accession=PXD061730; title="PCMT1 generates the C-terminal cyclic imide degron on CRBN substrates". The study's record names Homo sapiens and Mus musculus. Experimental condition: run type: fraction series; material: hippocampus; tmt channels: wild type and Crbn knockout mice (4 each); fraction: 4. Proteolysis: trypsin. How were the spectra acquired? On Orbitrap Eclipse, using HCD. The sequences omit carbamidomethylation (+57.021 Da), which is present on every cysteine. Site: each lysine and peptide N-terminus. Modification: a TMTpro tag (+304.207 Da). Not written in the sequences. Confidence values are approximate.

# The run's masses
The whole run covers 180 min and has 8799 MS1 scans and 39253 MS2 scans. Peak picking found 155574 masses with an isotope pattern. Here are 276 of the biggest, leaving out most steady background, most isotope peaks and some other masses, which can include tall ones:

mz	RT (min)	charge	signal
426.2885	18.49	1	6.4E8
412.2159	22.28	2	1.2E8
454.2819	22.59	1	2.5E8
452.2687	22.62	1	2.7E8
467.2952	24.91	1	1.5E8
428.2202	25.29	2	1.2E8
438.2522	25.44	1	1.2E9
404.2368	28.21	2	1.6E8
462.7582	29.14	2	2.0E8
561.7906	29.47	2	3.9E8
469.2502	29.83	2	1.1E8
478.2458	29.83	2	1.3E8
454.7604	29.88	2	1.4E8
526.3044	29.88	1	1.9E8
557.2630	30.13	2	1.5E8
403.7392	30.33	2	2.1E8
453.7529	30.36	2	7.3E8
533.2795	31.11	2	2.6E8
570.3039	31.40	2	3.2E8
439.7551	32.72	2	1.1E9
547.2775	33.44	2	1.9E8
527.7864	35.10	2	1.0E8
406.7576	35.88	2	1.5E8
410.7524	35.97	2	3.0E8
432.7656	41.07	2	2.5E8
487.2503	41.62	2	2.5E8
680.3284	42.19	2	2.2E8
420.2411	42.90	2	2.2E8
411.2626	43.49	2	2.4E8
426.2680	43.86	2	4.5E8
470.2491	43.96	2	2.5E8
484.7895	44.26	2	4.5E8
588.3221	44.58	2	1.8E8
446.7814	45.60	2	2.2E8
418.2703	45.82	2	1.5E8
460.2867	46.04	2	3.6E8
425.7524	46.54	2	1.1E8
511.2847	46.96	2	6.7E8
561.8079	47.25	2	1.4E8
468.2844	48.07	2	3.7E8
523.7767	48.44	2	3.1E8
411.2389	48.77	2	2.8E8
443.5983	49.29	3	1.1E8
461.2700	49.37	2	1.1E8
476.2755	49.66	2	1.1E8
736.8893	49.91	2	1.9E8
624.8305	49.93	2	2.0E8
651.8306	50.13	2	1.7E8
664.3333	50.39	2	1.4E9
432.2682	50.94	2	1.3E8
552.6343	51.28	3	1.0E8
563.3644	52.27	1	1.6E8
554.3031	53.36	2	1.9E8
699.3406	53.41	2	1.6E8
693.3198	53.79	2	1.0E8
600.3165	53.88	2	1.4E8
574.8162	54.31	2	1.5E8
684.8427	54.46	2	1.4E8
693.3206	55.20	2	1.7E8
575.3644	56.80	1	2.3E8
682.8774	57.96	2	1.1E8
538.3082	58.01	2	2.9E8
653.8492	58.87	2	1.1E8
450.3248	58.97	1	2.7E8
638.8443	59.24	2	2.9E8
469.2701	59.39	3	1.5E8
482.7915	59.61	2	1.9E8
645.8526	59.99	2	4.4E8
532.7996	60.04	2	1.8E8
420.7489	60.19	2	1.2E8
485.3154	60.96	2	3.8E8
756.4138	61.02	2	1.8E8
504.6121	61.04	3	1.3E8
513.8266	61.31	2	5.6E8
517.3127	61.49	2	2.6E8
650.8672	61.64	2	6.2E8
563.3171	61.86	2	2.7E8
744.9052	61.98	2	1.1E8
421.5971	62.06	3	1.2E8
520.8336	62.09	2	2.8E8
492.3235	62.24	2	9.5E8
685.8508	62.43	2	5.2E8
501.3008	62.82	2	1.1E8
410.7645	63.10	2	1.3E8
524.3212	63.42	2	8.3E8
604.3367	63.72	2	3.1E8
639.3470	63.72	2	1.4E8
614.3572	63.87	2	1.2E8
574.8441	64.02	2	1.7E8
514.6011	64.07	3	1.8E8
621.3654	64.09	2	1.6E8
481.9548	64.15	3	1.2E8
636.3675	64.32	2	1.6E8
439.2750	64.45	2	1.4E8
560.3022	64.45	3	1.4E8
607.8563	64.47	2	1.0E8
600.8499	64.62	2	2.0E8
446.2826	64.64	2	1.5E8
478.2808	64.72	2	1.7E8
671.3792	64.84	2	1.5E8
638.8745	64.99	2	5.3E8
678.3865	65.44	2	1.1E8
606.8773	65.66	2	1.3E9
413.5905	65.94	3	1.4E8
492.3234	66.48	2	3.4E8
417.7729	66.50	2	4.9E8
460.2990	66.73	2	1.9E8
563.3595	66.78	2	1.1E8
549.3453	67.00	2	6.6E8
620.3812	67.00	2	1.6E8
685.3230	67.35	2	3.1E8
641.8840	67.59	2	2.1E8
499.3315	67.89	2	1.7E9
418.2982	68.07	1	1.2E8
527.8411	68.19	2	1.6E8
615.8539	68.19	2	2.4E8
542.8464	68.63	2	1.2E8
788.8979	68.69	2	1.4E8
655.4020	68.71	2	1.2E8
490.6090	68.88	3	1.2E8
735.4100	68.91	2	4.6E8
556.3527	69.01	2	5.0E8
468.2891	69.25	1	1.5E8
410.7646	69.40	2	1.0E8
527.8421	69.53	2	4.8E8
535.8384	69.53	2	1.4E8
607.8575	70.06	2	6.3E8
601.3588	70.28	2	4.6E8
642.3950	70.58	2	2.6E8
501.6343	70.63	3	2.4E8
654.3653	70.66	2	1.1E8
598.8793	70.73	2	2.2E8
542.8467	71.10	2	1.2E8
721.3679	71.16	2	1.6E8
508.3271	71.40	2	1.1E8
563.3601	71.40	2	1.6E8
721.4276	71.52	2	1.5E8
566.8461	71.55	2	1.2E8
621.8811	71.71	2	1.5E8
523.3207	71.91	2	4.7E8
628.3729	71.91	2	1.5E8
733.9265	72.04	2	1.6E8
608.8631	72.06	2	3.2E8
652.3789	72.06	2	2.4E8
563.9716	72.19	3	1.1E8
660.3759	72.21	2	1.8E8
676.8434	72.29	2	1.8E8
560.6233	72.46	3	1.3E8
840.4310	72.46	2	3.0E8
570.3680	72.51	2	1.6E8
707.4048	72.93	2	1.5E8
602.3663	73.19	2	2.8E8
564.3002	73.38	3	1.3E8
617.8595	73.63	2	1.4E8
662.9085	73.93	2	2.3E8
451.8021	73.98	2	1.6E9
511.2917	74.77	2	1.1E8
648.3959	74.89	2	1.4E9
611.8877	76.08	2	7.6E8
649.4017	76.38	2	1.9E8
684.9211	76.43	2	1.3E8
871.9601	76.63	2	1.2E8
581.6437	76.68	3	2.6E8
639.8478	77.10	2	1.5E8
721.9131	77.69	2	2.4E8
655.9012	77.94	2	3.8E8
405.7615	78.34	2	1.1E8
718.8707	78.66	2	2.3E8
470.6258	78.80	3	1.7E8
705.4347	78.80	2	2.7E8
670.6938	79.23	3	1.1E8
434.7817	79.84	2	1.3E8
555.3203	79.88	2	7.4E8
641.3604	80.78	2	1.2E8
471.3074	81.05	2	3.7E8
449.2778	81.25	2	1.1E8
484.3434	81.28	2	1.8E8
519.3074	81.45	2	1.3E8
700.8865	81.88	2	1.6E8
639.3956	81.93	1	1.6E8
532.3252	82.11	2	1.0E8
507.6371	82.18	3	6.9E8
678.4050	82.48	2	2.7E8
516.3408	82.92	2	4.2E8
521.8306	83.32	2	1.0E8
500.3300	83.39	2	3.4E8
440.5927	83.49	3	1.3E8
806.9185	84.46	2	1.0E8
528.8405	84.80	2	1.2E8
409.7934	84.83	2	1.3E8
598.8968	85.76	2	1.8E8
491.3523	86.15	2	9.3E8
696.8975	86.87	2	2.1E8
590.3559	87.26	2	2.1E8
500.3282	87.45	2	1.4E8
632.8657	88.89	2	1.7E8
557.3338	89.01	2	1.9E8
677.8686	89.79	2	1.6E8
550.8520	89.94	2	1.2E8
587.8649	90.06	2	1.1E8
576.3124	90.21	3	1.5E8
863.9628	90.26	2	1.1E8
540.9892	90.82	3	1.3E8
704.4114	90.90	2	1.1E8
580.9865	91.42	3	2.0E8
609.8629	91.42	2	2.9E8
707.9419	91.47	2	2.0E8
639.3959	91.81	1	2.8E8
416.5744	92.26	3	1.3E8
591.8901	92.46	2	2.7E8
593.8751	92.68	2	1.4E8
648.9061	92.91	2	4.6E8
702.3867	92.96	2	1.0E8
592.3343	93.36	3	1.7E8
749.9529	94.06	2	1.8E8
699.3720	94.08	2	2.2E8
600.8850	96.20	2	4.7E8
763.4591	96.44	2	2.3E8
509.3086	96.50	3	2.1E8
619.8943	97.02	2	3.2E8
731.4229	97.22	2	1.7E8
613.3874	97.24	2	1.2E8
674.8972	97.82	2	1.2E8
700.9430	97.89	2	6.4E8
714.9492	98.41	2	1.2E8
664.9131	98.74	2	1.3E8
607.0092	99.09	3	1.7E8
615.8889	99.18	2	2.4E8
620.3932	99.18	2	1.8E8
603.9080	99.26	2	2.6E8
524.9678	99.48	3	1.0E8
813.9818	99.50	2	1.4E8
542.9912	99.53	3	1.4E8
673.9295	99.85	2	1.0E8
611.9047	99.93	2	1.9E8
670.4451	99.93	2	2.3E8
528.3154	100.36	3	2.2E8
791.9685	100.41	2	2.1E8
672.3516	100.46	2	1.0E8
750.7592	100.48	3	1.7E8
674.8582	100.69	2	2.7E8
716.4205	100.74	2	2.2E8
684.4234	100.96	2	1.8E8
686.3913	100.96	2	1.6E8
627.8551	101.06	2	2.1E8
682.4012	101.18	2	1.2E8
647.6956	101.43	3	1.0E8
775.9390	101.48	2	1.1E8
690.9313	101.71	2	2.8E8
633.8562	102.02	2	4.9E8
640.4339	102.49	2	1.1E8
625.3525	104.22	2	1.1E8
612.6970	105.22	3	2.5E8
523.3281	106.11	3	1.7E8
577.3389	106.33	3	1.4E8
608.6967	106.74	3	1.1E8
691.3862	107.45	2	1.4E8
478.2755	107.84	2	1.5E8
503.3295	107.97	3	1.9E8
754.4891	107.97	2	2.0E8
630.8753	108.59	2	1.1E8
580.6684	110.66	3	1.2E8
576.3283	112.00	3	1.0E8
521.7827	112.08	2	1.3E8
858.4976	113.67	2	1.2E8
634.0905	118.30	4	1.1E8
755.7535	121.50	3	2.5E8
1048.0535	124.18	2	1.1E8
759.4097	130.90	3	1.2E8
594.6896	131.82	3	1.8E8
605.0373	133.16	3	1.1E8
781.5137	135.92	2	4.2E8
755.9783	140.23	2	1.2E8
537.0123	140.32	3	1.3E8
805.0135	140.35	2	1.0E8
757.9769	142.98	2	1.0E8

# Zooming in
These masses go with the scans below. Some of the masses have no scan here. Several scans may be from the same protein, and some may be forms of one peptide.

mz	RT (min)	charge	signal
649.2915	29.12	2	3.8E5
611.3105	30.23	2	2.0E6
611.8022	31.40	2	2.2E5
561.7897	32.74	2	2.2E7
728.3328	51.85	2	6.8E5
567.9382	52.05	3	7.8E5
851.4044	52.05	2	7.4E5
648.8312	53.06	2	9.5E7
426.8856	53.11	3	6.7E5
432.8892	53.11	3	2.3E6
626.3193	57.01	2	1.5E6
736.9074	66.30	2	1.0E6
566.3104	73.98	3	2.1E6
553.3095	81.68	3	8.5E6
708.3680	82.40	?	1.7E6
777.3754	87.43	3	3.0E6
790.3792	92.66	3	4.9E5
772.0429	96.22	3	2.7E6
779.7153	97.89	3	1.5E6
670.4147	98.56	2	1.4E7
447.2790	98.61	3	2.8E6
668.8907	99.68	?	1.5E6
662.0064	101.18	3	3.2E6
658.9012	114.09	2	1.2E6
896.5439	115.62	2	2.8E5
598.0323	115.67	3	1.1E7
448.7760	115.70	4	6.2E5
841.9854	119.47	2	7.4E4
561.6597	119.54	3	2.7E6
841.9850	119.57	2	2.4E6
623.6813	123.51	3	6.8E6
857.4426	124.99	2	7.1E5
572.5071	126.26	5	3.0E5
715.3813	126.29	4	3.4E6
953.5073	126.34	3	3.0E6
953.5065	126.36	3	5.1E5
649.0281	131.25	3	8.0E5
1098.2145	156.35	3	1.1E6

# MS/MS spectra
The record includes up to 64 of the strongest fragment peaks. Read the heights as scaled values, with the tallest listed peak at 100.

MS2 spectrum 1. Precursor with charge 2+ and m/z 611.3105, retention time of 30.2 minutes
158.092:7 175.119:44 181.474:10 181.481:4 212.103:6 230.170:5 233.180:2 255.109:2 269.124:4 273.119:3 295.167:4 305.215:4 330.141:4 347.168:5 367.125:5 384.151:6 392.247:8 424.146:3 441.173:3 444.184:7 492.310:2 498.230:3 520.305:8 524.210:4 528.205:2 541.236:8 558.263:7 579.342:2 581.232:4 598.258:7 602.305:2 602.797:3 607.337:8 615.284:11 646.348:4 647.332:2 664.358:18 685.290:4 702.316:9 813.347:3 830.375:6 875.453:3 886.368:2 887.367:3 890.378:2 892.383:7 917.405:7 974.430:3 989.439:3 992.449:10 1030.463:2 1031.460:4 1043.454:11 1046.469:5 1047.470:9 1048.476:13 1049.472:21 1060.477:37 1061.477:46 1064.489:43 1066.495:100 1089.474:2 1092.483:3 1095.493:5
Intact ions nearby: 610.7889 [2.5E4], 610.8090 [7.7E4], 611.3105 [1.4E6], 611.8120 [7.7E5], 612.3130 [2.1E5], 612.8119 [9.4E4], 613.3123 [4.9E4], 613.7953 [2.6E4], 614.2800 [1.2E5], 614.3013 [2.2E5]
Match: SQSGPNGDR
Estimated confidence: secure, 99%
Source protein: Secretogranin-2 (Scg2, Q03517)
Assigned peaks: y1-NH3 (158.09); y1 (175.12); GPN internal (269.12); y2-NH3 (273.12); intact tag (305.22); y3-NH3 (330.14); y3 (347.17); PNGD internal (384.15); b1 (392.25); y4-NH3 (444.18); a2 (492.31); b2 (520.31); y5-NH3 (541.24); y5 (558.26); a3 (579.34); y6-NH3 (598.26); p-H2O(2+) (602.31); p-NH3(2+) (602.80); b3 (607.34); y6 (615.28); b4-H2O (646.35); b4-NH3 (647.33); b4 (664.36); y7-NH3 (685.29); y7 (702.32); y8-NH3 (813.35); y8 (830.38); b6 (875.45)

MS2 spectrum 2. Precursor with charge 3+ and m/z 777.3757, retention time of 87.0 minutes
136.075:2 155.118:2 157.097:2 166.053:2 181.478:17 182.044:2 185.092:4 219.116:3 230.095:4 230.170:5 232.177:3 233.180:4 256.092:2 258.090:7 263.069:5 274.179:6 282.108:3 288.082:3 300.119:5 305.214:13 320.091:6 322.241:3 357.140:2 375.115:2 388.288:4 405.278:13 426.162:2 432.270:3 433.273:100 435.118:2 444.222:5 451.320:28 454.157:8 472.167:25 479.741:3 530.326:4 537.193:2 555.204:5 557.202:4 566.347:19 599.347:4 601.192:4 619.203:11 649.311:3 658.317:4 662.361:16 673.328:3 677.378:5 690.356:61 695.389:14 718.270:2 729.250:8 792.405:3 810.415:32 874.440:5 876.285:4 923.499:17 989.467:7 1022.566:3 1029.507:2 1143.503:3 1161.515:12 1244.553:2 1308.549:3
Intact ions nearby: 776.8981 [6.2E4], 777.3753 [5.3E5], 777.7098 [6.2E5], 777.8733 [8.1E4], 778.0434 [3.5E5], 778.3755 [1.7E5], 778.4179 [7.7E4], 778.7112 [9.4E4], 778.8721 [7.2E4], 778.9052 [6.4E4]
Match: QPCPSDGDM(ox)VIDEDK
Estimated confidence: secure, 99%
Source protein: PC4 and SFRS1-interacting protein (Psip1, Q99JF8)
Assigned peaks: PS-CO internal (157.10); PS internal (185.09); PC-CO internal (230.10); PC internal (258.09); DM(ox) internal (263.07); PSD-H2O internal (282.11); DGD internal (288.08); PSD internal (300.12); intact tag (305.21); GDM(ox) internal (320.09); PSDG internal (357.14); SDGD internal (375.12); a1 (405.28); b1 (433.27); DGDM(ox) internal (435.12); y1 (451.32); PSDGD internal (472.17); b2 (530.33); PCPSD internal (557.20); y2 (566.35); PSDGDM(ox) internal (619.20); a3 (662.36); b3-NH3 (673.33); y3-H2O (677.38); b3 (690.36); y3 (695.39); y4-H2O (792.41); y4 (810.42); b5 (874.44); y5 (923.50); b6 (989.47); y6 (1022.57); b8-H2O (1143.50); b8 (1161.52); b9-CH4SO (1244.55); b9 (1308.55)

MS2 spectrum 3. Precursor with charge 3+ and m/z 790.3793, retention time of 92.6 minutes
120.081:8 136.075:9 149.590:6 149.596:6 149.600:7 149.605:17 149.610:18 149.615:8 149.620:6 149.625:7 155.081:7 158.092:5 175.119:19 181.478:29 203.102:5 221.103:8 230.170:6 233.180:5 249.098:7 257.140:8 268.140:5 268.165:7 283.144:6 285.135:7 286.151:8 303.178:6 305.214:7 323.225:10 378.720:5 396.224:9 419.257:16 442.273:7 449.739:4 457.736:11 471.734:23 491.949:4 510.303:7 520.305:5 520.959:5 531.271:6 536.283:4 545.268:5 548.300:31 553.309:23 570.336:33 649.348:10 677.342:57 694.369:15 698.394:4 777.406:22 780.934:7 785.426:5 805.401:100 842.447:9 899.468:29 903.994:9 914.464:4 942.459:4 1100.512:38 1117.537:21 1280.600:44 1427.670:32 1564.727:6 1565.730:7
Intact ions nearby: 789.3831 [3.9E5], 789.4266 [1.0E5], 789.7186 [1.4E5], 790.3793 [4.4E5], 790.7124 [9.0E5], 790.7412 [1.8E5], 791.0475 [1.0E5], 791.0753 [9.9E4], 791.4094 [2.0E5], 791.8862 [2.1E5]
Match: NEEQHFYW(diox)GGSQPGIQR
Estimated confidence: probable, 90%
Source protein: Contactin-associated protein 1 (Cntnap1, O54991)
Assigned peaks: imm. F (120.08); imm. Y (136.08); PG internal (155.08); y1-NH3 (158.09); y1 (175.12); HF-CO internal (257.14); PGI internal (268.17); HF internal (285.14); y2-NH3 (286.15); y2 (303.18); intact tag (305.21); QPGI internal (396.22); b1 (419.26); b5(2+) (471.73); a2 (520.31); b2-NH3 (531.27); b6(2+) (545.27); b2 (548.30); y5-NH3 (553.31); y5 (570.34); a3 (649.35); b3 (677.34); y6 (698.39); a4 (777.41); y7 (785.43); b4 (805.40); y8 (842.45); y9 (899.47); a5 (914.46); b5 (942.46); y10-NH3 (1100.51); y10 (1117.54); y11 (1280.60); y12 (1427.67); y13 (1564.73); y13 isotope (1565.73)

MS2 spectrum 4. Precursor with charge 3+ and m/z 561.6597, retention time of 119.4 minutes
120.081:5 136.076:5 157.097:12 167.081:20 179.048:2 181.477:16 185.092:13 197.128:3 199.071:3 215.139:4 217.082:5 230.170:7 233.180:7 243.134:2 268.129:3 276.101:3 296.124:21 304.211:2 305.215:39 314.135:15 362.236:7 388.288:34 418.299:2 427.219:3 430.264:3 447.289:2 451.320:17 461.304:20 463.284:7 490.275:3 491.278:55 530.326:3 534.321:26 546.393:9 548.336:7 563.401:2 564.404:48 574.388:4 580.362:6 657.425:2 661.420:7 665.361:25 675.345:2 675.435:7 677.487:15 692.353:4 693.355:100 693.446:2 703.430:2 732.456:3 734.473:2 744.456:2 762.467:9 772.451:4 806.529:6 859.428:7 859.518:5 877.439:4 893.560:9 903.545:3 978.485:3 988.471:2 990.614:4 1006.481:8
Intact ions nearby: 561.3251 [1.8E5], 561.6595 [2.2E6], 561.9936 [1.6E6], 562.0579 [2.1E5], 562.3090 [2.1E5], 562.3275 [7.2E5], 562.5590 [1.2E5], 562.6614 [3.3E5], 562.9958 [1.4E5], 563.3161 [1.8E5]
Match: GEAMPSELKL
Estimated confidence: secure, 99%
Source protein: Glyoxylate reductase/hydroxypyruvate reductase (Grhpr, Q91Z53)
Assigned peaks: PS-CO internal (157.10); PS-H2O internal (167.08); PS internal (185.09); SE-H2O internal (199.07); EL-CO internal (215.14); SE internal (217.08); EL internal (243.13); PSE-H2O internal (296.12); intact tag (305.22); PSE internal (314.14); b1 (362.24); PSEL internal (427.22); y5(2+) (447.29); a2 (463.28); b2 (491.28); a3 (534.32); y2-H2O (546.39); y2 (564.40); ELK-H2O internal (657.43); a4 (665.36); b4-H2O (675.35); ELK internal (675.44); y3 (677.49); b4 (693.36); SELK internal (762.47); y4 (806.53); b6-H2O (859.43); PSELK internal (859.52); b6 (877.44); y5 (893.56); a7 (978.49); b7-H2O (988.47); y6 (990.61); b7 (1006.48)

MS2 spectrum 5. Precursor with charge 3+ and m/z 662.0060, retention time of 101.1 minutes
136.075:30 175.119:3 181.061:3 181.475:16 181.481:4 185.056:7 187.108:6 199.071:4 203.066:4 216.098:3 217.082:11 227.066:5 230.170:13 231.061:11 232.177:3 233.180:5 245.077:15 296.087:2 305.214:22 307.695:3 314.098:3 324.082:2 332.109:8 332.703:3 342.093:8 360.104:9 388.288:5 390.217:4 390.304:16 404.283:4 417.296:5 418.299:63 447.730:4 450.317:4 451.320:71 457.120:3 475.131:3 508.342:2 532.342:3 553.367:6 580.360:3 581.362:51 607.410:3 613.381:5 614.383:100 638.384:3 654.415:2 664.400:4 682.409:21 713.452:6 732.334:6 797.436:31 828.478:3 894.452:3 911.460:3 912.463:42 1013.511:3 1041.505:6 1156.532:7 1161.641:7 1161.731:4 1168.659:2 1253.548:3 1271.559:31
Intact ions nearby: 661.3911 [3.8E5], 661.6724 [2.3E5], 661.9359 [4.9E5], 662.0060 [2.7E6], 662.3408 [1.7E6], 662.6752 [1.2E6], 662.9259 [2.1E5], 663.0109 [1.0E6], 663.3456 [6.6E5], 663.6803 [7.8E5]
Match: LYTDDEDDVYK
Estimated confidence: secure, 99%
Source protein: Secretogranin-2 (Scg2, Q03517)
Assigned peaks: imm. Y (136.08); TD-H2O internal (199.07); DD-CO internal (203.07); TD internal (217.08); DE-H2O internal (227.07); DD internal (231.06); DE internal (245.08); intact tag (305.21); y2(2+) (307.70); TDD-H2O internal (314.10); TDD internal (332.11); DDE-H2O internal (342.09); DDE internal (360.10); a1 (390.30); b1 (418.30); y1 (451.32); DDED internal (475.13); a2 (553.37); b2 (581.36); y2 (614.38); a3 (654.42); b3-H2O (664.40); b3 (682.41); y3 (713.45); b4 (797.44); y4 (828.48); b5-H2O (894.45); b5 (912.46); a6 (1013.51); b6 (1041.51); b7 (1156.53); b8-H2O (1253.55); b8 (1271.56)

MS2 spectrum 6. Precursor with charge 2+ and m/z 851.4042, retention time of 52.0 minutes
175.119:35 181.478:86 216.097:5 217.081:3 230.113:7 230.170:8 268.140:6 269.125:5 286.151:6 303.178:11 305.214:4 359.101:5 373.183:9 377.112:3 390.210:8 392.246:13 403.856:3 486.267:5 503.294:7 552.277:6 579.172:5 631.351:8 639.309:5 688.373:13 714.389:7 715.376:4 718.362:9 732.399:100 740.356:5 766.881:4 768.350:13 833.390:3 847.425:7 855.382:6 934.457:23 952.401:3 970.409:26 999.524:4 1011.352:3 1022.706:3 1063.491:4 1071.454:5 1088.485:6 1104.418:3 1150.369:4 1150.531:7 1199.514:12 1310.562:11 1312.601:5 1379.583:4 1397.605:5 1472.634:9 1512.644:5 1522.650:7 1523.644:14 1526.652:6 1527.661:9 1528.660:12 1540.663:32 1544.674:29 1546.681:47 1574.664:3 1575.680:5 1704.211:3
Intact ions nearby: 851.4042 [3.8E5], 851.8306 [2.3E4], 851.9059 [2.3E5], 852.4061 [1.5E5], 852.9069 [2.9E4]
Match: SCSESDTQLSQR
Estimated confidence: secure, 99%
Source protein: E3 ubiquitin ligase Rnf157 (Rnf157, Q3TEL6)
Assigned peaks: y1 (175.12); SQ internal (216.10); SE internal (217.08); TQ internal (230.11); y2-NH3 (286.15); y2 (303.18); intact tag (305.21); CSE-H2O internal (359.10); y3-NH3 (373.18); CSE internal (377.11); y3 (390.21); b1 (392.25); y4-NH3 (486.27); y4 (503.29); b2 (552.28); y5 (631.35); b3 (639.31); y6-H2O (714.39); y6-NH3 (715.38); y6 (732.40); a4 (740.36); b4 (768.35); y7 (847.43); b5 (855.38); y8 (934.46); b6-H2O (952.40); b6 (970.41); y9 (1063.49); b7 (1071.45); y10 (1150.53); b8 (1199.51); y11 (1310.56); b9 (1312.60)

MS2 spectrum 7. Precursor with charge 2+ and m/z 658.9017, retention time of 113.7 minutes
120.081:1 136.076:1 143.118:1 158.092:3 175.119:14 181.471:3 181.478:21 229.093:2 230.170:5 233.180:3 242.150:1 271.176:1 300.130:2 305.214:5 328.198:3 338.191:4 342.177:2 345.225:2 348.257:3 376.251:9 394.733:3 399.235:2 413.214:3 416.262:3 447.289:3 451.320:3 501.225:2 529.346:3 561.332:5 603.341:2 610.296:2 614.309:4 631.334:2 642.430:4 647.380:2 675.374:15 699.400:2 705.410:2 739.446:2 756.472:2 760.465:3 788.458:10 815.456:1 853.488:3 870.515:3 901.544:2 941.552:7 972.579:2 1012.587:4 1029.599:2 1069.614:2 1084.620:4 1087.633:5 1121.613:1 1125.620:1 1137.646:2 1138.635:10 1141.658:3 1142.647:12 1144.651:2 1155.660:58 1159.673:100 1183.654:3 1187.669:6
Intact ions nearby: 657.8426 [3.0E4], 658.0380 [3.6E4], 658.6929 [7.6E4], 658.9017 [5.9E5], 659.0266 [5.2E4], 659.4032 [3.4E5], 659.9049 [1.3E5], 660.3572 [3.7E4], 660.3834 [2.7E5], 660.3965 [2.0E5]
Match: AANNLLAGLR
Estimated confidence: secure, 99%
Source protein: Glyoxylate reductase/hydroxypyruvate reductase (Grhpr, Q91Z53)
Assigned peaks: y1-NH3 (158.09); y1 (175.12); LAG internal (242.15); y2-NH3 (271.18); ANN internal (300.13); intact tag (305.21); y3-NH3 (328.20); NNL internal (342.18); y3 (345.23); a1 (348.26); b1 (376.25); y4-NH3 (399.24); ANNL internal (413.21); y4 (416.26); b2 (447.29); y5 (529.35); b3 (561.33); y6 (642.43); a4 (647.38); b4 (675.37); y7-NH3 (739.45); y7 (756.47); a5 (760.47); b5 (788.46); y8-NH3 (853.49); y8 (870.52); b6 (901.54); y9 (941.55); b7 (972.58); b8 (1029.60)

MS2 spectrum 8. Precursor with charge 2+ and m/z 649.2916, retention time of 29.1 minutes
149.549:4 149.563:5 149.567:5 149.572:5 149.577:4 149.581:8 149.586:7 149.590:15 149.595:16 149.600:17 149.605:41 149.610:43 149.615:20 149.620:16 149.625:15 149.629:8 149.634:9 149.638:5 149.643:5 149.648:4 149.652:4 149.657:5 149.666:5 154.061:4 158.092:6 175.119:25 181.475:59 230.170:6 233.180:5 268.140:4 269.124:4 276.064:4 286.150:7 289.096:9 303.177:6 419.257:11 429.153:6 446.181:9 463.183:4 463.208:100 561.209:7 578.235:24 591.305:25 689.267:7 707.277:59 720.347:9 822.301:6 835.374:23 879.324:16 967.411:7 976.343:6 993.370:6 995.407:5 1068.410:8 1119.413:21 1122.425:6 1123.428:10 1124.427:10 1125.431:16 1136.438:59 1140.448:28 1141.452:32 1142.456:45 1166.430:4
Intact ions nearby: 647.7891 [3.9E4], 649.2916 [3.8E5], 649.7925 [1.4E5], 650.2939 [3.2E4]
Match: NGDEDCQR
Estimated confidence: secure, 99%
Source protein: La-related protein 1 (Larp1, Q6ZQ58)
Assigned peaks: y1-NH3 (158.09); y1 (175.12); y2-NH3 (286.15); y2 (303.18); b1 (419.26); y3-NH3 (446.18); y3 (463.21); y4-NH3 (561.21); y4 (578.24); b3 (591.31); y5-H2O (689.27); y5 (707.28); b4 (720.35); y6 (822.30); b5 (835.37); y7 (879.32); a6 (967.41); b6 (995.41)

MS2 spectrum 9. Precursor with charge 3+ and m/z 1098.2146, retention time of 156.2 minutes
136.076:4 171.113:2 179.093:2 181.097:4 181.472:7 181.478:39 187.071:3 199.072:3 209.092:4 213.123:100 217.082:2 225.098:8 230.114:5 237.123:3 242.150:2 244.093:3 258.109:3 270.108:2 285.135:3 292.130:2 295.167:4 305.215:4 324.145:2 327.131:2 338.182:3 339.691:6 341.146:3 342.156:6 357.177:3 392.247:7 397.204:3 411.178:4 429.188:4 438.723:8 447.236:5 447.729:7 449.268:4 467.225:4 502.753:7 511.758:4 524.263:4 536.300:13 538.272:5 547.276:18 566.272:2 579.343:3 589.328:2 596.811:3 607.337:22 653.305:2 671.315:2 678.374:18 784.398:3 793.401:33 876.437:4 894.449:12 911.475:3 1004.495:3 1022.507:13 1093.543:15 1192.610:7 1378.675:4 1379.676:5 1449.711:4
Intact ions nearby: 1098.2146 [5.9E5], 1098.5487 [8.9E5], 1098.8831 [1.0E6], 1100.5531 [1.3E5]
Match: SGSAADTQAVADAVTYQLGFHSIELNEPP
Estimated confidence: probable, 90%
Source protein: Proteasome subunit beta type-6 (Psmb6, Q60692)
Assigned peaks: imm. Y (136.08); AV internal (171.11); AD internal (187.07); DT-H2O internal (199.07); y2 (213.12); DT internal (217.08); HS internal (225.10); TQ internal (230.11); QL internal (242.15); NE internal (244.09); AAD internal (258.11); FH internal (285.14); YQ internal (292.13); intact tag (305.22); HSI internal (338.18); NEP internal (341.15); GFH internal (342.16); ELN internal (357.18); b1 (392.25); GFHS internal (429.19); b2 (449.27); HSIE internal (467.23); b3 (536.30); a4 (579.34); b4-H2O (589.33); b4 (607.34); b5 (678.37); b6 (793.40); b7-H2O (876.44); b7 (894.45); b8-H2O (1004.50); b8 (1022.51); b9 (1093.54); b10 (1192.61); b12 (1378.68); b12 isotope (1379.68); b13 (1449.71)

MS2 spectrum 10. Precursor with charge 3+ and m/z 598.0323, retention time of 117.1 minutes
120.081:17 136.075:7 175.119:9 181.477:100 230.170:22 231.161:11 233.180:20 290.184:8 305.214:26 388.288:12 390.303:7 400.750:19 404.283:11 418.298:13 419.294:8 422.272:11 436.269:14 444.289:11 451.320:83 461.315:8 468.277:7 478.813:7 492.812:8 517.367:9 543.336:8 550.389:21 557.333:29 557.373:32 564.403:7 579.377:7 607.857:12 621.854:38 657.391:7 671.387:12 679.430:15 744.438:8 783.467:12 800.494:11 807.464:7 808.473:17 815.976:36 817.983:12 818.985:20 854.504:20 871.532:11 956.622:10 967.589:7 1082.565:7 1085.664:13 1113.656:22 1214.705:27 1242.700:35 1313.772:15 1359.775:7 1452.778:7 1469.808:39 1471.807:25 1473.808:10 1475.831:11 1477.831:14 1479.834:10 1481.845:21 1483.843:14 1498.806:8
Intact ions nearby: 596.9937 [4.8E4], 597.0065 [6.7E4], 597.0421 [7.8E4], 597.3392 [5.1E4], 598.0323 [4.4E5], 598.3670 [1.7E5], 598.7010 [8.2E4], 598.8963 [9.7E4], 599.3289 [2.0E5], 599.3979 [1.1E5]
Match: RLPEAIEEVK
Estimated confidence: secure, 99%
Source protein: Glyoxylate reductase/hydroxypyruvate reductase (Grhpr, Q91Z53)
Assigned peaks: b1(2+) (231.16); intact tag (305.21); b4(2+) (400.75); b5(2+) (436.27); y1 (451.32); b1 (461.32); b6(2+) (492.81); y2 (550.39); b7(2+) (557.33); b2-NH3 (557.37); b8(2+) (621.85); y9-H2O(2+) (657.39); b9(2+) (671.39); y3 (679.43); b4-NH3 (783.47); b4 (800.49); y4 (808.47); b5-NH3 (854.50); b5 (871.53); b6-NH3 (967.59); a7 (1085.66); b7 (1113.66); a8 (1214.71); b8 (1242.70); y9-H2O (1313.77)

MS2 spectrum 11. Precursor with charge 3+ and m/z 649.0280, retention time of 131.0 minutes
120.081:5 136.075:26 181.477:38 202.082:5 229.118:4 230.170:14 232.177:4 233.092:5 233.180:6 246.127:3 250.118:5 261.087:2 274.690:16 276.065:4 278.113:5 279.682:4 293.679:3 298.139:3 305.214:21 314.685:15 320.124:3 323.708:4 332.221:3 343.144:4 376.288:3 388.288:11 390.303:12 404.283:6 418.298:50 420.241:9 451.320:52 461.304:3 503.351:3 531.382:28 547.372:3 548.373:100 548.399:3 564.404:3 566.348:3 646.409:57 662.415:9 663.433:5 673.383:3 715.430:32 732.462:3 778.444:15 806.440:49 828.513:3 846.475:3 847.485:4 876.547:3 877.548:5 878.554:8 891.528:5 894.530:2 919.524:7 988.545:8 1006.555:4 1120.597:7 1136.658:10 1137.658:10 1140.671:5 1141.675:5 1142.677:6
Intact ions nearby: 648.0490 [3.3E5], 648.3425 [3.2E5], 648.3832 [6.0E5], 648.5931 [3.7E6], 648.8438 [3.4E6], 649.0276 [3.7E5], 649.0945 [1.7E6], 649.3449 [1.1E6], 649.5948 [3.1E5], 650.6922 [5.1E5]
Match: ILDCLSNYNPK
Estimated confidence: secure, 99%
Source protein: AP-2 complex subunit beta (Ap2b1, Q9DBG3)
Assigned peaks: imm. Y (136.08); SN internal (202.08); LD internal (229.12); NY-CO internal (250.12); y2(2+) (274.69); DC internal (276.07); NY internal (278.11); intact tag (305.21); a1 (390.30); b1 (418.30); y1 (451.32); b2 (531.38); y2 (548.37); b3 (646.41); y3 (662.42); a4 (778.44); b4 (806.44); a5 (891.53); b5 (919.52); b6-H2O (988.55); b6 (1006.56); b7 (1120.60)

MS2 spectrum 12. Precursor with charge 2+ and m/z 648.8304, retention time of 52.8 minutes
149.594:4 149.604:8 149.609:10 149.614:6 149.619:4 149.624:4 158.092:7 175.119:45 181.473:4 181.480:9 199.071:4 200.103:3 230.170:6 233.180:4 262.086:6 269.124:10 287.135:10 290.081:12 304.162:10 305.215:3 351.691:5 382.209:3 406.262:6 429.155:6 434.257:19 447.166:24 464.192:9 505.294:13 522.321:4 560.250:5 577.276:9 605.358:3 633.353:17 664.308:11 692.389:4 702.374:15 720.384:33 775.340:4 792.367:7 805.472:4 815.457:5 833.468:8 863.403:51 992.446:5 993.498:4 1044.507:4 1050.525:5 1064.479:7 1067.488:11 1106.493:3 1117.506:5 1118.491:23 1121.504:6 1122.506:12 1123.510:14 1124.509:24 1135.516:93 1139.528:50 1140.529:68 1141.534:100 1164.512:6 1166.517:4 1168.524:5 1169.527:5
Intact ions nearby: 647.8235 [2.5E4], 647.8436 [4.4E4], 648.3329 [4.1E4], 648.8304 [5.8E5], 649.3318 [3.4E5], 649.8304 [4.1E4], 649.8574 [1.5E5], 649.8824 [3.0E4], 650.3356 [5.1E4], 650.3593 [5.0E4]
Match: EAQSICER
Estimated confidence: secure, 99%
Source protein: AP-2 complex subunit beta (Ap2b1, Q9DBG3) (or a close relative)
Assigned peaks: y1-NH3 (158.09); y1 (175.12); y2-NH3 (287.14); y2 (304.16); intact tag (305.22); a1 (406.26); b1 (434.26); y3-NH3 (447.17); y3 (464.19); b2 (505.29); y4-NH3 (560.25); y4 (577.28); a3 (605.36); b3 (633.35); y5 (664.31); a4 (692.39); b4-H2O (702.37); b4 (720.38); y6-NH3 (775.34); y6 (792.37); a5 (805.47); b5-H2O (815.46); b5 (833.47); y7 (863.40); b6 (993.50)

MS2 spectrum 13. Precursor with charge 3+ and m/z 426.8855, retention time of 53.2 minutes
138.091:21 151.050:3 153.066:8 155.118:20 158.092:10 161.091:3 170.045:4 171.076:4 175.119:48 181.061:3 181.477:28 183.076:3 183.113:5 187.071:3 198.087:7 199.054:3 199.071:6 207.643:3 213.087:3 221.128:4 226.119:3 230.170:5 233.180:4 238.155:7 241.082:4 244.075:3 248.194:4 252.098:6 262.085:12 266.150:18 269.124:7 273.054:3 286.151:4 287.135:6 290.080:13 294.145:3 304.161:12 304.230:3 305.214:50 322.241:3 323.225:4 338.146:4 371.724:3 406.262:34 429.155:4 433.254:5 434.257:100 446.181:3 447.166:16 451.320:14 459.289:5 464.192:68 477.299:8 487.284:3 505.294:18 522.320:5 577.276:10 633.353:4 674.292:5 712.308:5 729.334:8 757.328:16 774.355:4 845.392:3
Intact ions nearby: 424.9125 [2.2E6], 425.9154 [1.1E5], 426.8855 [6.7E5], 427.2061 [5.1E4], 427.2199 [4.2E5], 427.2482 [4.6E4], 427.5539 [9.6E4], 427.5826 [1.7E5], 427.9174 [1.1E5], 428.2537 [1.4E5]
Against scan 12, the neutral mass is about 18.01 Da lighter. The peaks in common include that scan's b1, b2, b3, y1, y2, y3 and y4. Shifted by that mass: that scan's y6 to 774.36, y7 to 845.39.
Match: EAQS(-h2o)ICER
Estimated confidence: probable, 90%
Source protein: AP-2 complex subunit beta (Ap2b1, Q9DBG3) (or a close relative)
Assigned peaks: S(-h2o)I-CO internal (155.12); y1-NH3 (158.09); y1 (175.12); S(-h2o)I internal (183.11); QS(-h2o) internal (198.09); CE-CO internal (262.09); AQS(-h2o) internal (269.12); y2-H2O (286.15); y2-NH3 (287.14); CE internal (290.08); y2 (304.16); intact tag (305.21); a1 (406.26); b1 (434.26); y3-H2O (446.18); y3-NH3 (447.17); y3 (464.19); a2 (477.30); b2-H2O (487.28); b2 (505.29); y4 (577.28); b3 (633.35); y6-NH3 (757.33); y6 (774.36); y7 (845.39)

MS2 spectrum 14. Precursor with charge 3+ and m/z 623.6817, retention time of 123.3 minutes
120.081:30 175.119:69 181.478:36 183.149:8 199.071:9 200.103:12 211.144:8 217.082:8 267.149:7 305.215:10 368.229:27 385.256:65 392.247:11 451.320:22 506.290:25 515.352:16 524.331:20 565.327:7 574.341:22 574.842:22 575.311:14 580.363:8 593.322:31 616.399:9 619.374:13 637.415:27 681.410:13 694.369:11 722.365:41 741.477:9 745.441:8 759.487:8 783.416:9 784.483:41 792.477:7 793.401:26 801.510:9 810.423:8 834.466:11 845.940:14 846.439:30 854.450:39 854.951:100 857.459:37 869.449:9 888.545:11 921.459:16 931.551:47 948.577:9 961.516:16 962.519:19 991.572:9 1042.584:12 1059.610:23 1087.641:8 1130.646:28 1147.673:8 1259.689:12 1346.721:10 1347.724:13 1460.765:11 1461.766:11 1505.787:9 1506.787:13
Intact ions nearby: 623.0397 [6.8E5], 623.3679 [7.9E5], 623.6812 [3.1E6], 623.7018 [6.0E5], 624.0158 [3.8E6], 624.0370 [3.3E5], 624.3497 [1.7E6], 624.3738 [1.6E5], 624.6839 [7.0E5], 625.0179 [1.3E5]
Match: SNSEAQFFLRPLR
Estimated confidence: secure, 99%
Source protein: Contactin-associated protein 1 (Cntnap1, O54991)
Assigned peaks: imm. F (120.08); y1 (175.12); PL-CO internal (183.15); SE-H2O internal (199.07); AQ internal (200.10); PL internal (211.14); SE internal (217.08); intact tag (305.22); y3-NH3 (368.23); y3 (385.26); b1 (392.25); b2 (506.29); y4-NH3 (524.33); a3 (565.33); y9(2+) (574.34); y9(2+) isotope (574.84); b3-H2O (575.31); b3 (593.32); y5-NH3 (637.42); a4 (694.37); b4 (722.37); y6-NH3 (784.48); b5 (793.40); y6 (801.51); b6 (921.46); y7-NH3 (931.55); y7 (948.58); y8-NH3 (1059.61); y9-NH3 (1130.65); y9 (1147.67); y10-NH3 (1259.69); y11-NH3 (1346.72); y11-NH3 isotope (1347.72); y12-NH3 (1460.77); y12-NH3 isotope (1461.77)

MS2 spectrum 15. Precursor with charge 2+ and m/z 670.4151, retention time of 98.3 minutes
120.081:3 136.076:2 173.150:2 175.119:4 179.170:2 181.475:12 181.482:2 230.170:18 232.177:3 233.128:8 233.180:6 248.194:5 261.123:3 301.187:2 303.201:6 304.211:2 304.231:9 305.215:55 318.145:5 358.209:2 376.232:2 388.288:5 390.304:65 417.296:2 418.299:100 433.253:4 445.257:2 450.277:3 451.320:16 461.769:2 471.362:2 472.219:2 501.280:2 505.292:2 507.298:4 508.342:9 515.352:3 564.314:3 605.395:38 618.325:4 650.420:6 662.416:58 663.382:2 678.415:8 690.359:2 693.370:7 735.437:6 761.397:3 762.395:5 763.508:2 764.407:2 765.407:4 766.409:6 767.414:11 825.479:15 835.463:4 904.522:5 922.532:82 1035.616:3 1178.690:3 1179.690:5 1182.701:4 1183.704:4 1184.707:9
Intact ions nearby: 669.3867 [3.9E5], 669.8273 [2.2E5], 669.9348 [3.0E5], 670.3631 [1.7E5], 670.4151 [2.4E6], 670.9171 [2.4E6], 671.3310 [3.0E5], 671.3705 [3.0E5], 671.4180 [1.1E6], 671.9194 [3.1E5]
Match: LPYGPGK
Estimated confidence: secure, 99%
Source protein: Secretogranin-2 (Scg2, Q03517)
Assigned peaks: imm. Y (136.08); PY-CO internal (233.13); PY internal (261.12); intact tag (305.22); PYG internal (318.15); a1 (390.30); b1 (418.30); y1 (451.32); y6(2+) (461.77); PYGPG internal (472.22); y2 (508.34); b2 (515.35); y3 (605.40); a3 (650.42); y4 (662.42); b3 (678.42); b4 (735.44); y5 (825.48); y6 (922.53)

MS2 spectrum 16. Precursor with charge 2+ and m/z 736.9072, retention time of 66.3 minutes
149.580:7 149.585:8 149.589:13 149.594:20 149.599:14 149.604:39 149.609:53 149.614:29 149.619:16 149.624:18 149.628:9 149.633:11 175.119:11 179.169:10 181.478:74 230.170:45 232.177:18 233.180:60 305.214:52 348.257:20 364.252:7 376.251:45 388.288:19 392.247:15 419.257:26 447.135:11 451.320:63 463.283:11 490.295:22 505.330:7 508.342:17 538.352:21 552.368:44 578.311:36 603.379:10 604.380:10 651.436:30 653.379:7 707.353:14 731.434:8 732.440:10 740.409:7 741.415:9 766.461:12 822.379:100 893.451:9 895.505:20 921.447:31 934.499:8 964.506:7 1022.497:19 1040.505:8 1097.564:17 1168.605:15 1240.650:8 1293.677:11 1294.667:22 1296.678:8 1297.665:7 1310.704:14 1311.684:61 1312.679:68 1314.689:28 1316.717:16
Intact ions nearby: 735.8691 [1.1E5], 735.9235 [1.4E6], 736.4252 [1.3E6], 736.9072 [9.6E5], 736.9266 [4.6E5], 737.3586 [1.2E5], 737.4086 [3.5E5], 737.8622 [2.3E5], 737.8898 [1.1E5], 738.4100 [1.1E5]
Match: ASN(deam)EDVTK
Estimated confidence: secure, 99%
Source protein: PC4 and SFRS1-interacting protein (Psip1, Q99JF8)
Assigned peaks: intact tag (305.21); a1 (348.26); b1 (376.25); SN(deam)ED internal (447.14); y1 (451.32); b2 (463.28); y2 (552.37); b3 (578.31); y3 (651.44); b4 (707.35); y4 (766.46); b5 (822.38); a6 (893.45); y5 (895.51); b6 (921.45); b7 (1022.50); y7 (1097.56)

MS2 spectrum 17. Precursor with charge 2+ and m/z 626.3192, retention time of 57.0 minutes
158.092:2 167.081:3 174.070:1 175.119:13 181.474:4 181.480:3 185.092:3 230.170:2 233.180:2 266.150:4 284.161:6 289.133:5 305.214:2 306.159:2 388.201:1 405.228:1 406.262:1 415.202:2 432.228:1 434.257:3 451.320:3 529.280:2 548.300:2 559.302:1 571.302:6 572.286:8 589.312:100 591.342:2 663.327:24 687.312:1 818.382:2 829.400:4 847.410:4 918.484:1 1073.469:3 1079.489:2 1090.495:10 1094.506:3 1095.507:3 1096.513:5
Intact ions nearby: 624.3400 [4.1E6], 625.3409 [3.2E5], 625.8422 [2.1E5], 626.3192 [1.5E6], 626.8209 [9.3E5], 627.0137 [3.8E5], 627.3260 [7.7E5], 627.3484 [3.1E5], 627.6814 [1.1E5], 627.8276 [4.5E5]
Match: ENDPSVMR
Estimated confidence: secure, 99%
Source protein: Acetyl-CoA carboxylase 1 (Acaca, Q5SWU9)
Assigned peaks: y1-NH3 (158.09); PS-H2O internal (167.08); y1 (175.12); PS internal (185.09); PSV-H2O internal (266.15); PSV internal (284.16); y2-NH3 (289.13); intact tag (305.21); y2 (306.16); y3-NH3 (388.20); y3 (405.23); a1 (406.26); PSVM internal (415.20); b1 (434.26); b2 (548.30); y5-H2O (571.30); y5-NH3 (572.29); y5 (589.31); b3 (663.33); y6-NH3 (687.31); y7 (818.38); b5-H2O (829.40); b5 (847.41)

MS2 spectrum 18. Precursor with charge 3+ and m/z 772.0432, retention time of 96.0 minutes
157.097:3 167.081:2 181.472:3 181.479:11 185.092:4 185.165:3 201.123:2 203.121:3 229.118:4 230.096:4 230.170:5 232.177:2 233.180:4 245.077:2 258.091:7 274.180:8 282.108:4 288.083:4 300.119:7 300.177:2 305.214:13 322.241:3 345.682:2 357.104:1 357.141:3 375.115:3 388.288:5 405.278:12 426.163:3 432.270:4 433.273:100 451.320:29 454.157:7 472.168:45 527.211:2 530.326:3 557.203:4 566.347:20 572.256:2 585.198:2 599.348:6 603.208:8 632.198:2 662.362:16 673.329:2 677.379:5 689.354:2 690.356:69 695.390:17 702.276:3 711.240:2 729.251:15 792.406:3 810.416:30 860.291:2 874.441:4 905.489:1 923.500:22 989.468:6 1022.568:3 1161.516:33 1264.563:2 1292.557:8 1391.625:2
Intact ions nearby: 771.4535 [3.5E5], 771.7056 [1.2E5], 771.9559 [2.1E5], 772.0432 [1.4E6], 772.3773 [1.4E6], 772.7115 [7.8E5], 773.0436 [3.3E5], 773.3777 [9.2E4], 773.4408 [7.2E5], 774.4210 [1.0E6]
Against scan 2, the neutral mass is about 16.00 Da lighter. Recurring here: scan 2's b6, b8, y1, y2, y3, y4, y5 and y6. Shifted by that mass: scan 2's b9 to 1292.56.
Match: QPCPSDGDMVIDEDK
Estimated confidence: secure, 99%
Source protein: PC4 and SFRS1-interacting protein (Psip1, Q99JF8)
Assigned peaks: PS-CO internal (157.10); PS-H2O internal (167.08); PS internal (185.09); ID-CO internal (201.12); ID internal (229.12); PC-CO internal (230.10); DE internal (245.08); PC internal (258.09); PSD-H2O internal (282.11); DGD internal (288.08); PSD internal (300.12); intact tag (305.21); PSDG internal (357.14); SDGD internal (375.12); a1 (405.28); b1 (433.27); y1 (451.32); PSDGD internal (472.17); b2 (530.33); PCPSD internal (557.20); y2 (566.35); PSDGDM internal (603.21); a3 (662.36); b3-NH3 (673.33); y3-H2O (677.38); b3 (690.36); y3 (695.39); y4-H2O (792.41); y4 (810.42); b5 (874.44); y5-H2O (905.49); y5 (923.50); b6 (989.47); y6 (1022.57); b8 (1161.52); a9 (1264.56); b9 (1292.56); b10 (1391.63)

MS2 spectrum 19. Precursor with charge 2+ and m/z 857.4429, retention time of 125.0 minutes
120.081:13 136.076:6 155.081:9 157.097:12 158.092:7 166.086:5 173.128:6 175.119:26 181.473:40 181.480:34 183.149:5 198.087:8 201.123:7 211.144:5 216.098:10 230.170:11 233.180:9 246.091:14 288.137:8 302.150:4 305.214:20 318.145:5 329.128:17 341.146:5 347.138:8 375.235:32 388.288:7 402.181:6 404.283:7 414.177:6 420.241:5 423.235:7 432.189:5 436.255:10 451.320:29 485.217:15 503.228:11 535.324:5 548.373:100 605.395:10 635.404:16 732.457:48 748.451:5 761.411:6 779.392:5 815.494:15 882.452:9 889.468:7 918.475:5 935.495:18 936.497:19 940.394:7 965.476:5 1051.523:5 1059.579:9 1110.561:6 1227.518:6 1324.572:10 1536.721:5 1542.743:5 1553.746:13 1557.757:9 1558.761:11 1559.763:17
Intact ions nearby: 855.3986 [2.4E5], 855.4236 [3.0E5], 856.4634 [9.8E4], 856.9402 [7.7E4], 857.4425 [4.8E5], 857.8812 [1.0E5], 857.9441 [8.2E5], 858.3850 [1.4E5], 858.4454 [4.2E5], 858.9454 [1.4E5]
Match: MVEDQGFLDSLR
Estimated confidence: favoured, 75%
Could also be: none of these (outside chance, 25%)
Source protein: AP-2 complex subunit beta (Ap2b1, Q9DBG3), if the peptide is right
Assigned peaks: imm. F (120.08); y1-NH3 (158.09); y1 (175.12); intact tag (305.21); y3 (375.24); b1 (436.26); b2 (535.32); b4 (779.39); y8-NH3 (918.48); y8 (935.50); y8 isotope (936.50)

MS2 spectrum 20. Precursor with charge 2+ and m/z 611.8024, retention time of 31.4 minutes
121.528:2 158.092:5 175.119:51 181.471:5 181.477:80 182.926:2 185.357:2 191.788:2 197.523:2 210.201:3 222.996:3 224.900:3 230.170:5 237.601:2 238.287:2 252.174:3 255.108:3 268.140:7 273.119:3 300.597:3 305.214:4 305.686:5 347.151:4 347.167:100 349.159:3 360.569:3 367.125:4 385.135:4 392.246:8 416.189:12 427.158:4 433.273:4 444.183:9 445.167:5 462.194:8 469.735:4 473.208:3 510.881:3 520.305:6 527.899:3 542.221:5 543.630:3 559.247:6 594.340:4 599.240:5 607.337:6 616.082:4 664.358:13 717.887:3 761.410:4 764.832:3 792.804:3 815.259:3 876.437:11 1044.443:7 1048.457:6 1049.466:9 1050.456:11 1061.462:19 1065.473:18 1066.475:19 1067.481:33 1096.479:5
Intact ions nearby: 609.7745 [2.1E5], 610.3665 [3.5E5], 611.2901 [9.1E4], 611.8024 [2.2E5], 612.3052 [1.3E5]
Relative to scan 1, this peptide measures about 0.98 Da heavier. Recurring here: scan 1's b1, b2, b3, b4, y1 and y3. Shifted by that mass: scan 1's b6 to 876.44, y5 to 559.25.
Match: SQSGPN(deam)GDR
Estimated confidence: secure, 99%
Source protein: Secretogranin-2 (Scg2, Q03517)
Assigned peaks: y1-NH3 (158.09); y1 (175.12); y2-NH3 (273.12); intact tag (305.21); y3 (347.17); PN(deam)GD internal (385.14); b1 (392.25); y4-H2O (444.18); y4-NH3 (445.17); y4 (462.19); b2 (520.31); y5-NH3 (542.22); y5 (559.25); y6-NH3 (599.24); b3 (607.34); b4 (664.36); b5 (761.41); b6 (876.44)

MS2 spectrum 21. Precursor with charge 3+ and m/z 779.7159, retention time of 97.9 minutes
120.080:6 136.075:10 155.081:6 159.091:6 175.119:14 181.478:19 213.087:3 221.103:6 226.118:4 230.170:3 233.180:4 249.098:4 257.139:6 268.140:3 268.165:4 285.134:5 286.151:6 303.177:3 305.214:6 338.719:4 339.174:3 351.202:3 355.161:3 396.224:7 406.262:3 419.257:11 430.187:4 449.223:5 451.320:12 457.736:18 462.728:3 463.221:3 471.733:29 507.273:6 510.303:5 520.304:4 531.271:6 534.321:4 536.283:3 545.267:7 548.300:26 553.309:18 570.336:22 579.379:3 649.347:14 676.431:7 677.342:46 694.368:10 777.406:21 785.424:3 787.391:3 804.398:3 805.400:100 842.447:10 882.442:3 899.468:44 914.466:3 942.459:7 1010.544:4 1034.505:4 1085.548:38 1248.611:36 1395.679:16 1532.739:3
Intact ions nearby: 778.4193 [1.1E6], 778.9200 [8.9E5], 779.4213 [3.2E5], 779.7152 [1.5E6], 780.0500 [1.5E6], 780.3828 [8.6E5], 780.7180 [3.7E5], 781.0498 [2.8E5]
Relative to scan 3, this peptide measures about 31.99 Da lighter. Recurring here: that scan's b5(2+), b6(2+), y1, y2, y5, y7, y8 and y9. Shifted by that mass: scan 3's y10 to 1085.55, y11 to 1248.61, y12 to 1395.68, y13 to 1532.74.
Match: NEEQHFYWGGSQPGIQR
Estimated confidence: secure, 99%
Source protein: Contactin-associated protein 1 (Cntnap1, O54991)
Assigned peaks: imm. F (120.08); imm. Y (136.08); PG internal (155.08); imm. W (159.09); y1 (175.12); QP internal (226.12); HF-CO internal (257.14); PGI internal (268.17); HF internal (285.13); y2-NH3 (286.15); y2 (303.18); intact tag (305.21); QPGI internal (396.22); b1 (419.26); b5-H2O(2+) (462.73); b5-NH3(2+) (463.22); b5(2+) (471.73); a2 (520.30); b2-NH3 (531.27); b6(2+) (545.27); b2 (548.30); y5-NH3 (553.31); y5 (570.34); a3 (649.35); b3 (677.34); a4 (777.41); y7 (785.42); b4-H2O (787.39); b4 (805.40); y8 (842.45); y9-NH3 (882.44); y9 (899.47); a5 (914.47); b5 (942.46); y10 (1085.55); y11 (1248.61); y12 (1395.68); y13 (1532.74)

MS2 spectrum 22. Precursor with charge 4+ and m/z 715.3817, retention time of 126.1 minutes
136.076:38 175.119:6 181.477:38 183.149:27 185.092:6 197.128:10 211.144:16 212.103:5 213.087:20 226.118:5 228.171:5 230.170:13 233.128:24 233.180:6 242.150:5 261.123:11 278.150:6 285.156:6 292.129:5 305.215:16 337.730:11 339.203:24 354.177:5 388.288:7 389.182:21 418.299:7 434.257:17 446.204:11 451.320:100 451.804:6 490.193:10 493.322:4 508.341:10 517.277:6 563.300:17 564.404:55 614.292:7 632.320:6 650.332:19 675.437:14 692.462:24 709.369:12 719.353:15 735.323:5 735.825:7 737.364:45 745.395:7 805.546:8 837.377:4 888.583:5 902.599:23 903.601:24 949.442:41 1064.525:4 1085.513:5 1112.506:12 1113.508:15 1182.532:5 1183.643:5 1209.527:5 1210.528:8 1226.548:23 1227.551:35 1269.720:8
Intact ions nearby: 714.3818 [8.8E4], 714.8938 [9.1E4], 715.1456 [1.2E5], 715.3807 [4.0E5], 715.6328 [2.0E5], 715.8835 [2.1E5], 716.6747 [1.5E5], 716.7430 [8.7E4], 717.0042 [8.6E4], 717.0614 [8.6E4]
Match: EESSPDYNPYQGVSVPLQLK
Estimated confidence: secure, 99%
Source protein: Secretogranin-2 (Scg2, Q03517)
Assigned peaks: imm. Y (136.08); PL-CO internal (183.15); SP internal (185.09); VP internal (197.13); PL internal (211.14); NP internal (212.10); PD internal (213.09); PY-CO internal (233.13); LQ internal (242.15); PY internal (261.12); QGV internal (285.16); YQ internal (292.13); intact tag (305.22); PLQ internal (339.20); PYQ internal (389.18); b1 (434.26); PYQG internal (446.20); y1 (451.32); y5(2+) (451.80); PDYN internal (490.19); b2 (563.30); y2 (564.40); b3-H2O (632.32); b3 (650.33); y3-NH3 (675.44); y3 (692.46); a4 (709.37); b4-H2O (719.35); b4 (737.36); y4 (805.55); y5 (902.60); y5 isotope (903.60); b6 (949.44); b7 (1112.51); b7 isotope (1113.51); b8-NH3 (1209.53); b8 (1226.55)

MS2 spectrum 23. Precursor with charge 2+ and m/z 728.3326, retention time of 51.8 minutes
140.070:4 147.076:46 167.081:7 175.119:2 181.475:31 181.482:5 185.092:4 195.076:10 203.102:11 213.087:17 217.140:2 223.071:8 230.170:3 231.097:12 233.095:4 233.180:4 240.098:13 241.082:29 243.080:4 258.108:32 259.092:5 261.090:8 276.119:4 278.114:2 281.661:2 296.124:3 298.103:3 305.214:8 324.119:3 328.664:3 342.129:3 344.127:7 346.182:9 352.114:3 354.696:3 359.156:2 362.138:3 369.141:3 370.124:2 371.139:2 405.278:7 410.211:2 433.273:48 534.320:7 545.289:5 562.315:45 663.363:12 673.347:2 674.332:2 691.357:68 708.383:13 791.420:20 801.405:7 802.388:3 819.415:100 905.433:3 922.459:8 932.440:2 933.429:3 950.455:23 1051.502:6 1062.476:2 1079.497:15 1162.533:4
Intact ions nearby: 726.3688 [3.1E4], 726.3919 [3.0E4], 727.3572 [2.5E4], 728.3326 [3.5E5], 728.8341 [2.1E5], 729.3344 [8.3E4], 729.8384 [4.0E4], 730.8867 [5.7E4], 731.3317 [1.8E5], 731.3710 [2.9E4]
Match: QEEQMETEQ
Estimated confidence: secure, 99%
Source protein: PC4 and SFRS1-interacting protein (Psip1, Q99JF8)
Assigned peaks: y1 (147.08); ET-CO internal (203.10); ET-H2O internal (213.09); ET internal (231.10); ME-CO internal (233.10); ME-H2O internal (243.08); y2-H2O (258.11); y2-NH3 (259.09); ME internal (261.09); y2 (276.12); intact tag (305.21); MET-H2O internal (344.13); y3-H2O (359.16); MET internal (362.14); a1 (405.28); b1 (433.27); a2 (534.32); b2-NH3 (545.29); b2 (562.32); a3 (663.36); b3-H2O (673.35); b3-NH3 (674.33); b3 (691.36); a4 (791.42); b4-H2O (801.41); b4-NH3 (802.39); b4 (819.42); a5 (922.46); b5-H2O (932.44); b5-NH3 (933.43); b5 (950.46); a6 (1051.50); b6-NH3 (1062.48); b6 (1079.50); b7-H2O (1162.53)

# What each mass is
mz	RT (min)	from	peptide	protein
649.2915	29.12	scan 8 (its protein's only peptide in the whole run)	NGDEDCQR	Larp1 (rests on one peptide)
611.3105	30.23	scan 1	SQSGPNGDR	Scg2
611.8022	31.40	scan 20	SQSGPN(deam)GDR	Scg2
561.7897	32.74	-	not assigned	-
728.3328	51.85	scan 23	QEEQMETEQ	Psip1
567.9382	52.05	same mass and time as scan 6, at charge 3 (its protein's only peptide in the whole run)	SCSESDTQLSQR	Rnf157 (rests on one peptide)
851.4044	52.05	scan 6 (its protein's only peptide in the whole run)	SCSESDTQLSQR	Rnf157 (rests on one peptide)
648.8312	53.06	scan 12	EAQSICER	Ap2b1 (or a close relative)
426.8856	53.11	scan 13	EAQS(-h2o)ICER	Ap2b1 (or a close relative)
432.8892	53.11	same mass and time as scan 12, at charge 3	EAQSICER	Ap2b1 (or a close relative)
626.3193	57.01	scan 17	ENDPSVMR	Acaca
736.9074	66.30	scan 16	ASN(deam)EDVTK	Psip1
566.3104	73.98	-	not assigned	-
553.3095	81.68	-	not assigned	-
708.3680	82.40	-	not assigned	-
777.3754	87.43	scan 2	QPCPSDGDM(ox)VIDEDK	Psip1
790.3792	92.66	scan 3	NEEQHFYW(diox)GGSQPGIQR	Cntnap1
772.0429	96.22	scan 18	QPCPSDGDMVIDEDK	Psip1
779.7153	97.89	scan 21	NEEQHFYWGGSQPGIQR	Cntnap1
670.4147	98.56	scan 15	LPYGPGK	Scg2
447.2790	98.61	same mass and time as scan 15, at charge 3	LPYGPGK	Scg2
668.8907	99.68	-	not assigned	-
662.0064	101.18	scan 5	LYTDDEDDVYK	Scg2
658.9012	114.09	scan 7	AANNLLAGLR	Grhpr
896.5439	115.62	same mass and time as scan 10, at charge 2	RLPEAIEEVK	Grhpr
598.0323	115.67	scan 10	RLPEAIEEVK	Grhpr
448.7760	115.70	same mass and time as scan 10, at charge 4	RLPEAIEEVK	Grhpr
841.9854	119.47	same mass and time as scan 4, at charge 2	GEAMPSELKL	Grhpr
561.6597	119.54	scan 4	GEAMPSELKL	Grhpr
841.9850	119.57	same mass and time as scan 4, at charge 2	GEAMPSELKL	Grhpr
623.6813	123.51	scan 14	SNSEAQFFLRPLR	Cntnap1
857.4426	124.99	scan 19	MVEDQGFLDSLR (uncertain)	Ap2b1, if the peptide is right
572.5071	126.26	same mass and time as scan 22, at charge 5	EESSPDYNPYQGVSVPLQLK	Scg2
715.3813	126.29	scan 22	EESSPDYNPYQGVSVPLQLK	Scg2
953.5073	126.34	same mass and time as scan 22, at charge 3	EESSPDYNPYQGVSVPLQLK	Scg2
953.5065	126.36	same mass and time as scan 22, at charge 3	EESSPDYNPYQGVSVPLQLK	Scg2
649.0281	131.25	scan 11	ILDCLSNYNPK	Ap2b1
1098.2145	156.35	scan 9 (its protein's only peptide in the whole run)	SGSAADTQAVADAVTYQLGFHSIELNEPP	Psmb6 (rests on one peptide)

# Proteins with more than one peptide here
- Scans 1, 5, 15, 20 and 22: 4 peptides of Secretogranin-2 (Scg2, Q03517). These scans cover residues 72-91, 227-237, 328-336 and 468-474 of its 617 residues.
- Scans 2, 16, 18 and 23: 3 peptides of PC4 and SFRS1-interacting protein (Psip1, Q99JF8). These scans cover residues 128-135, 201-215 and 316-324 of its 528 residues.
- Scans 3, 14 and 21: 2 peptides of Contactin-associated protein 1 (Cntnap1, O54991). These scans cover residues 699-715 and 766-778 of its 1385 residues.
- Scans 4, 7 and 10: 3 peptides of Glyoxylate reductase/hydroxypyruvate reductase (Grhpr, Q91Z53). These scans cover residues 125-134 and 309-328 of its 328 residues.
- Scans 11, 12 and 13: 2 peptides of AP-2 complex subunit beta (Ap2b1, Q9DBG3). These scans cover residues 222-232 and 236-243 of its 937 residues. 1 of the peptides could also come from a close relative. Scan 19 may belong here too.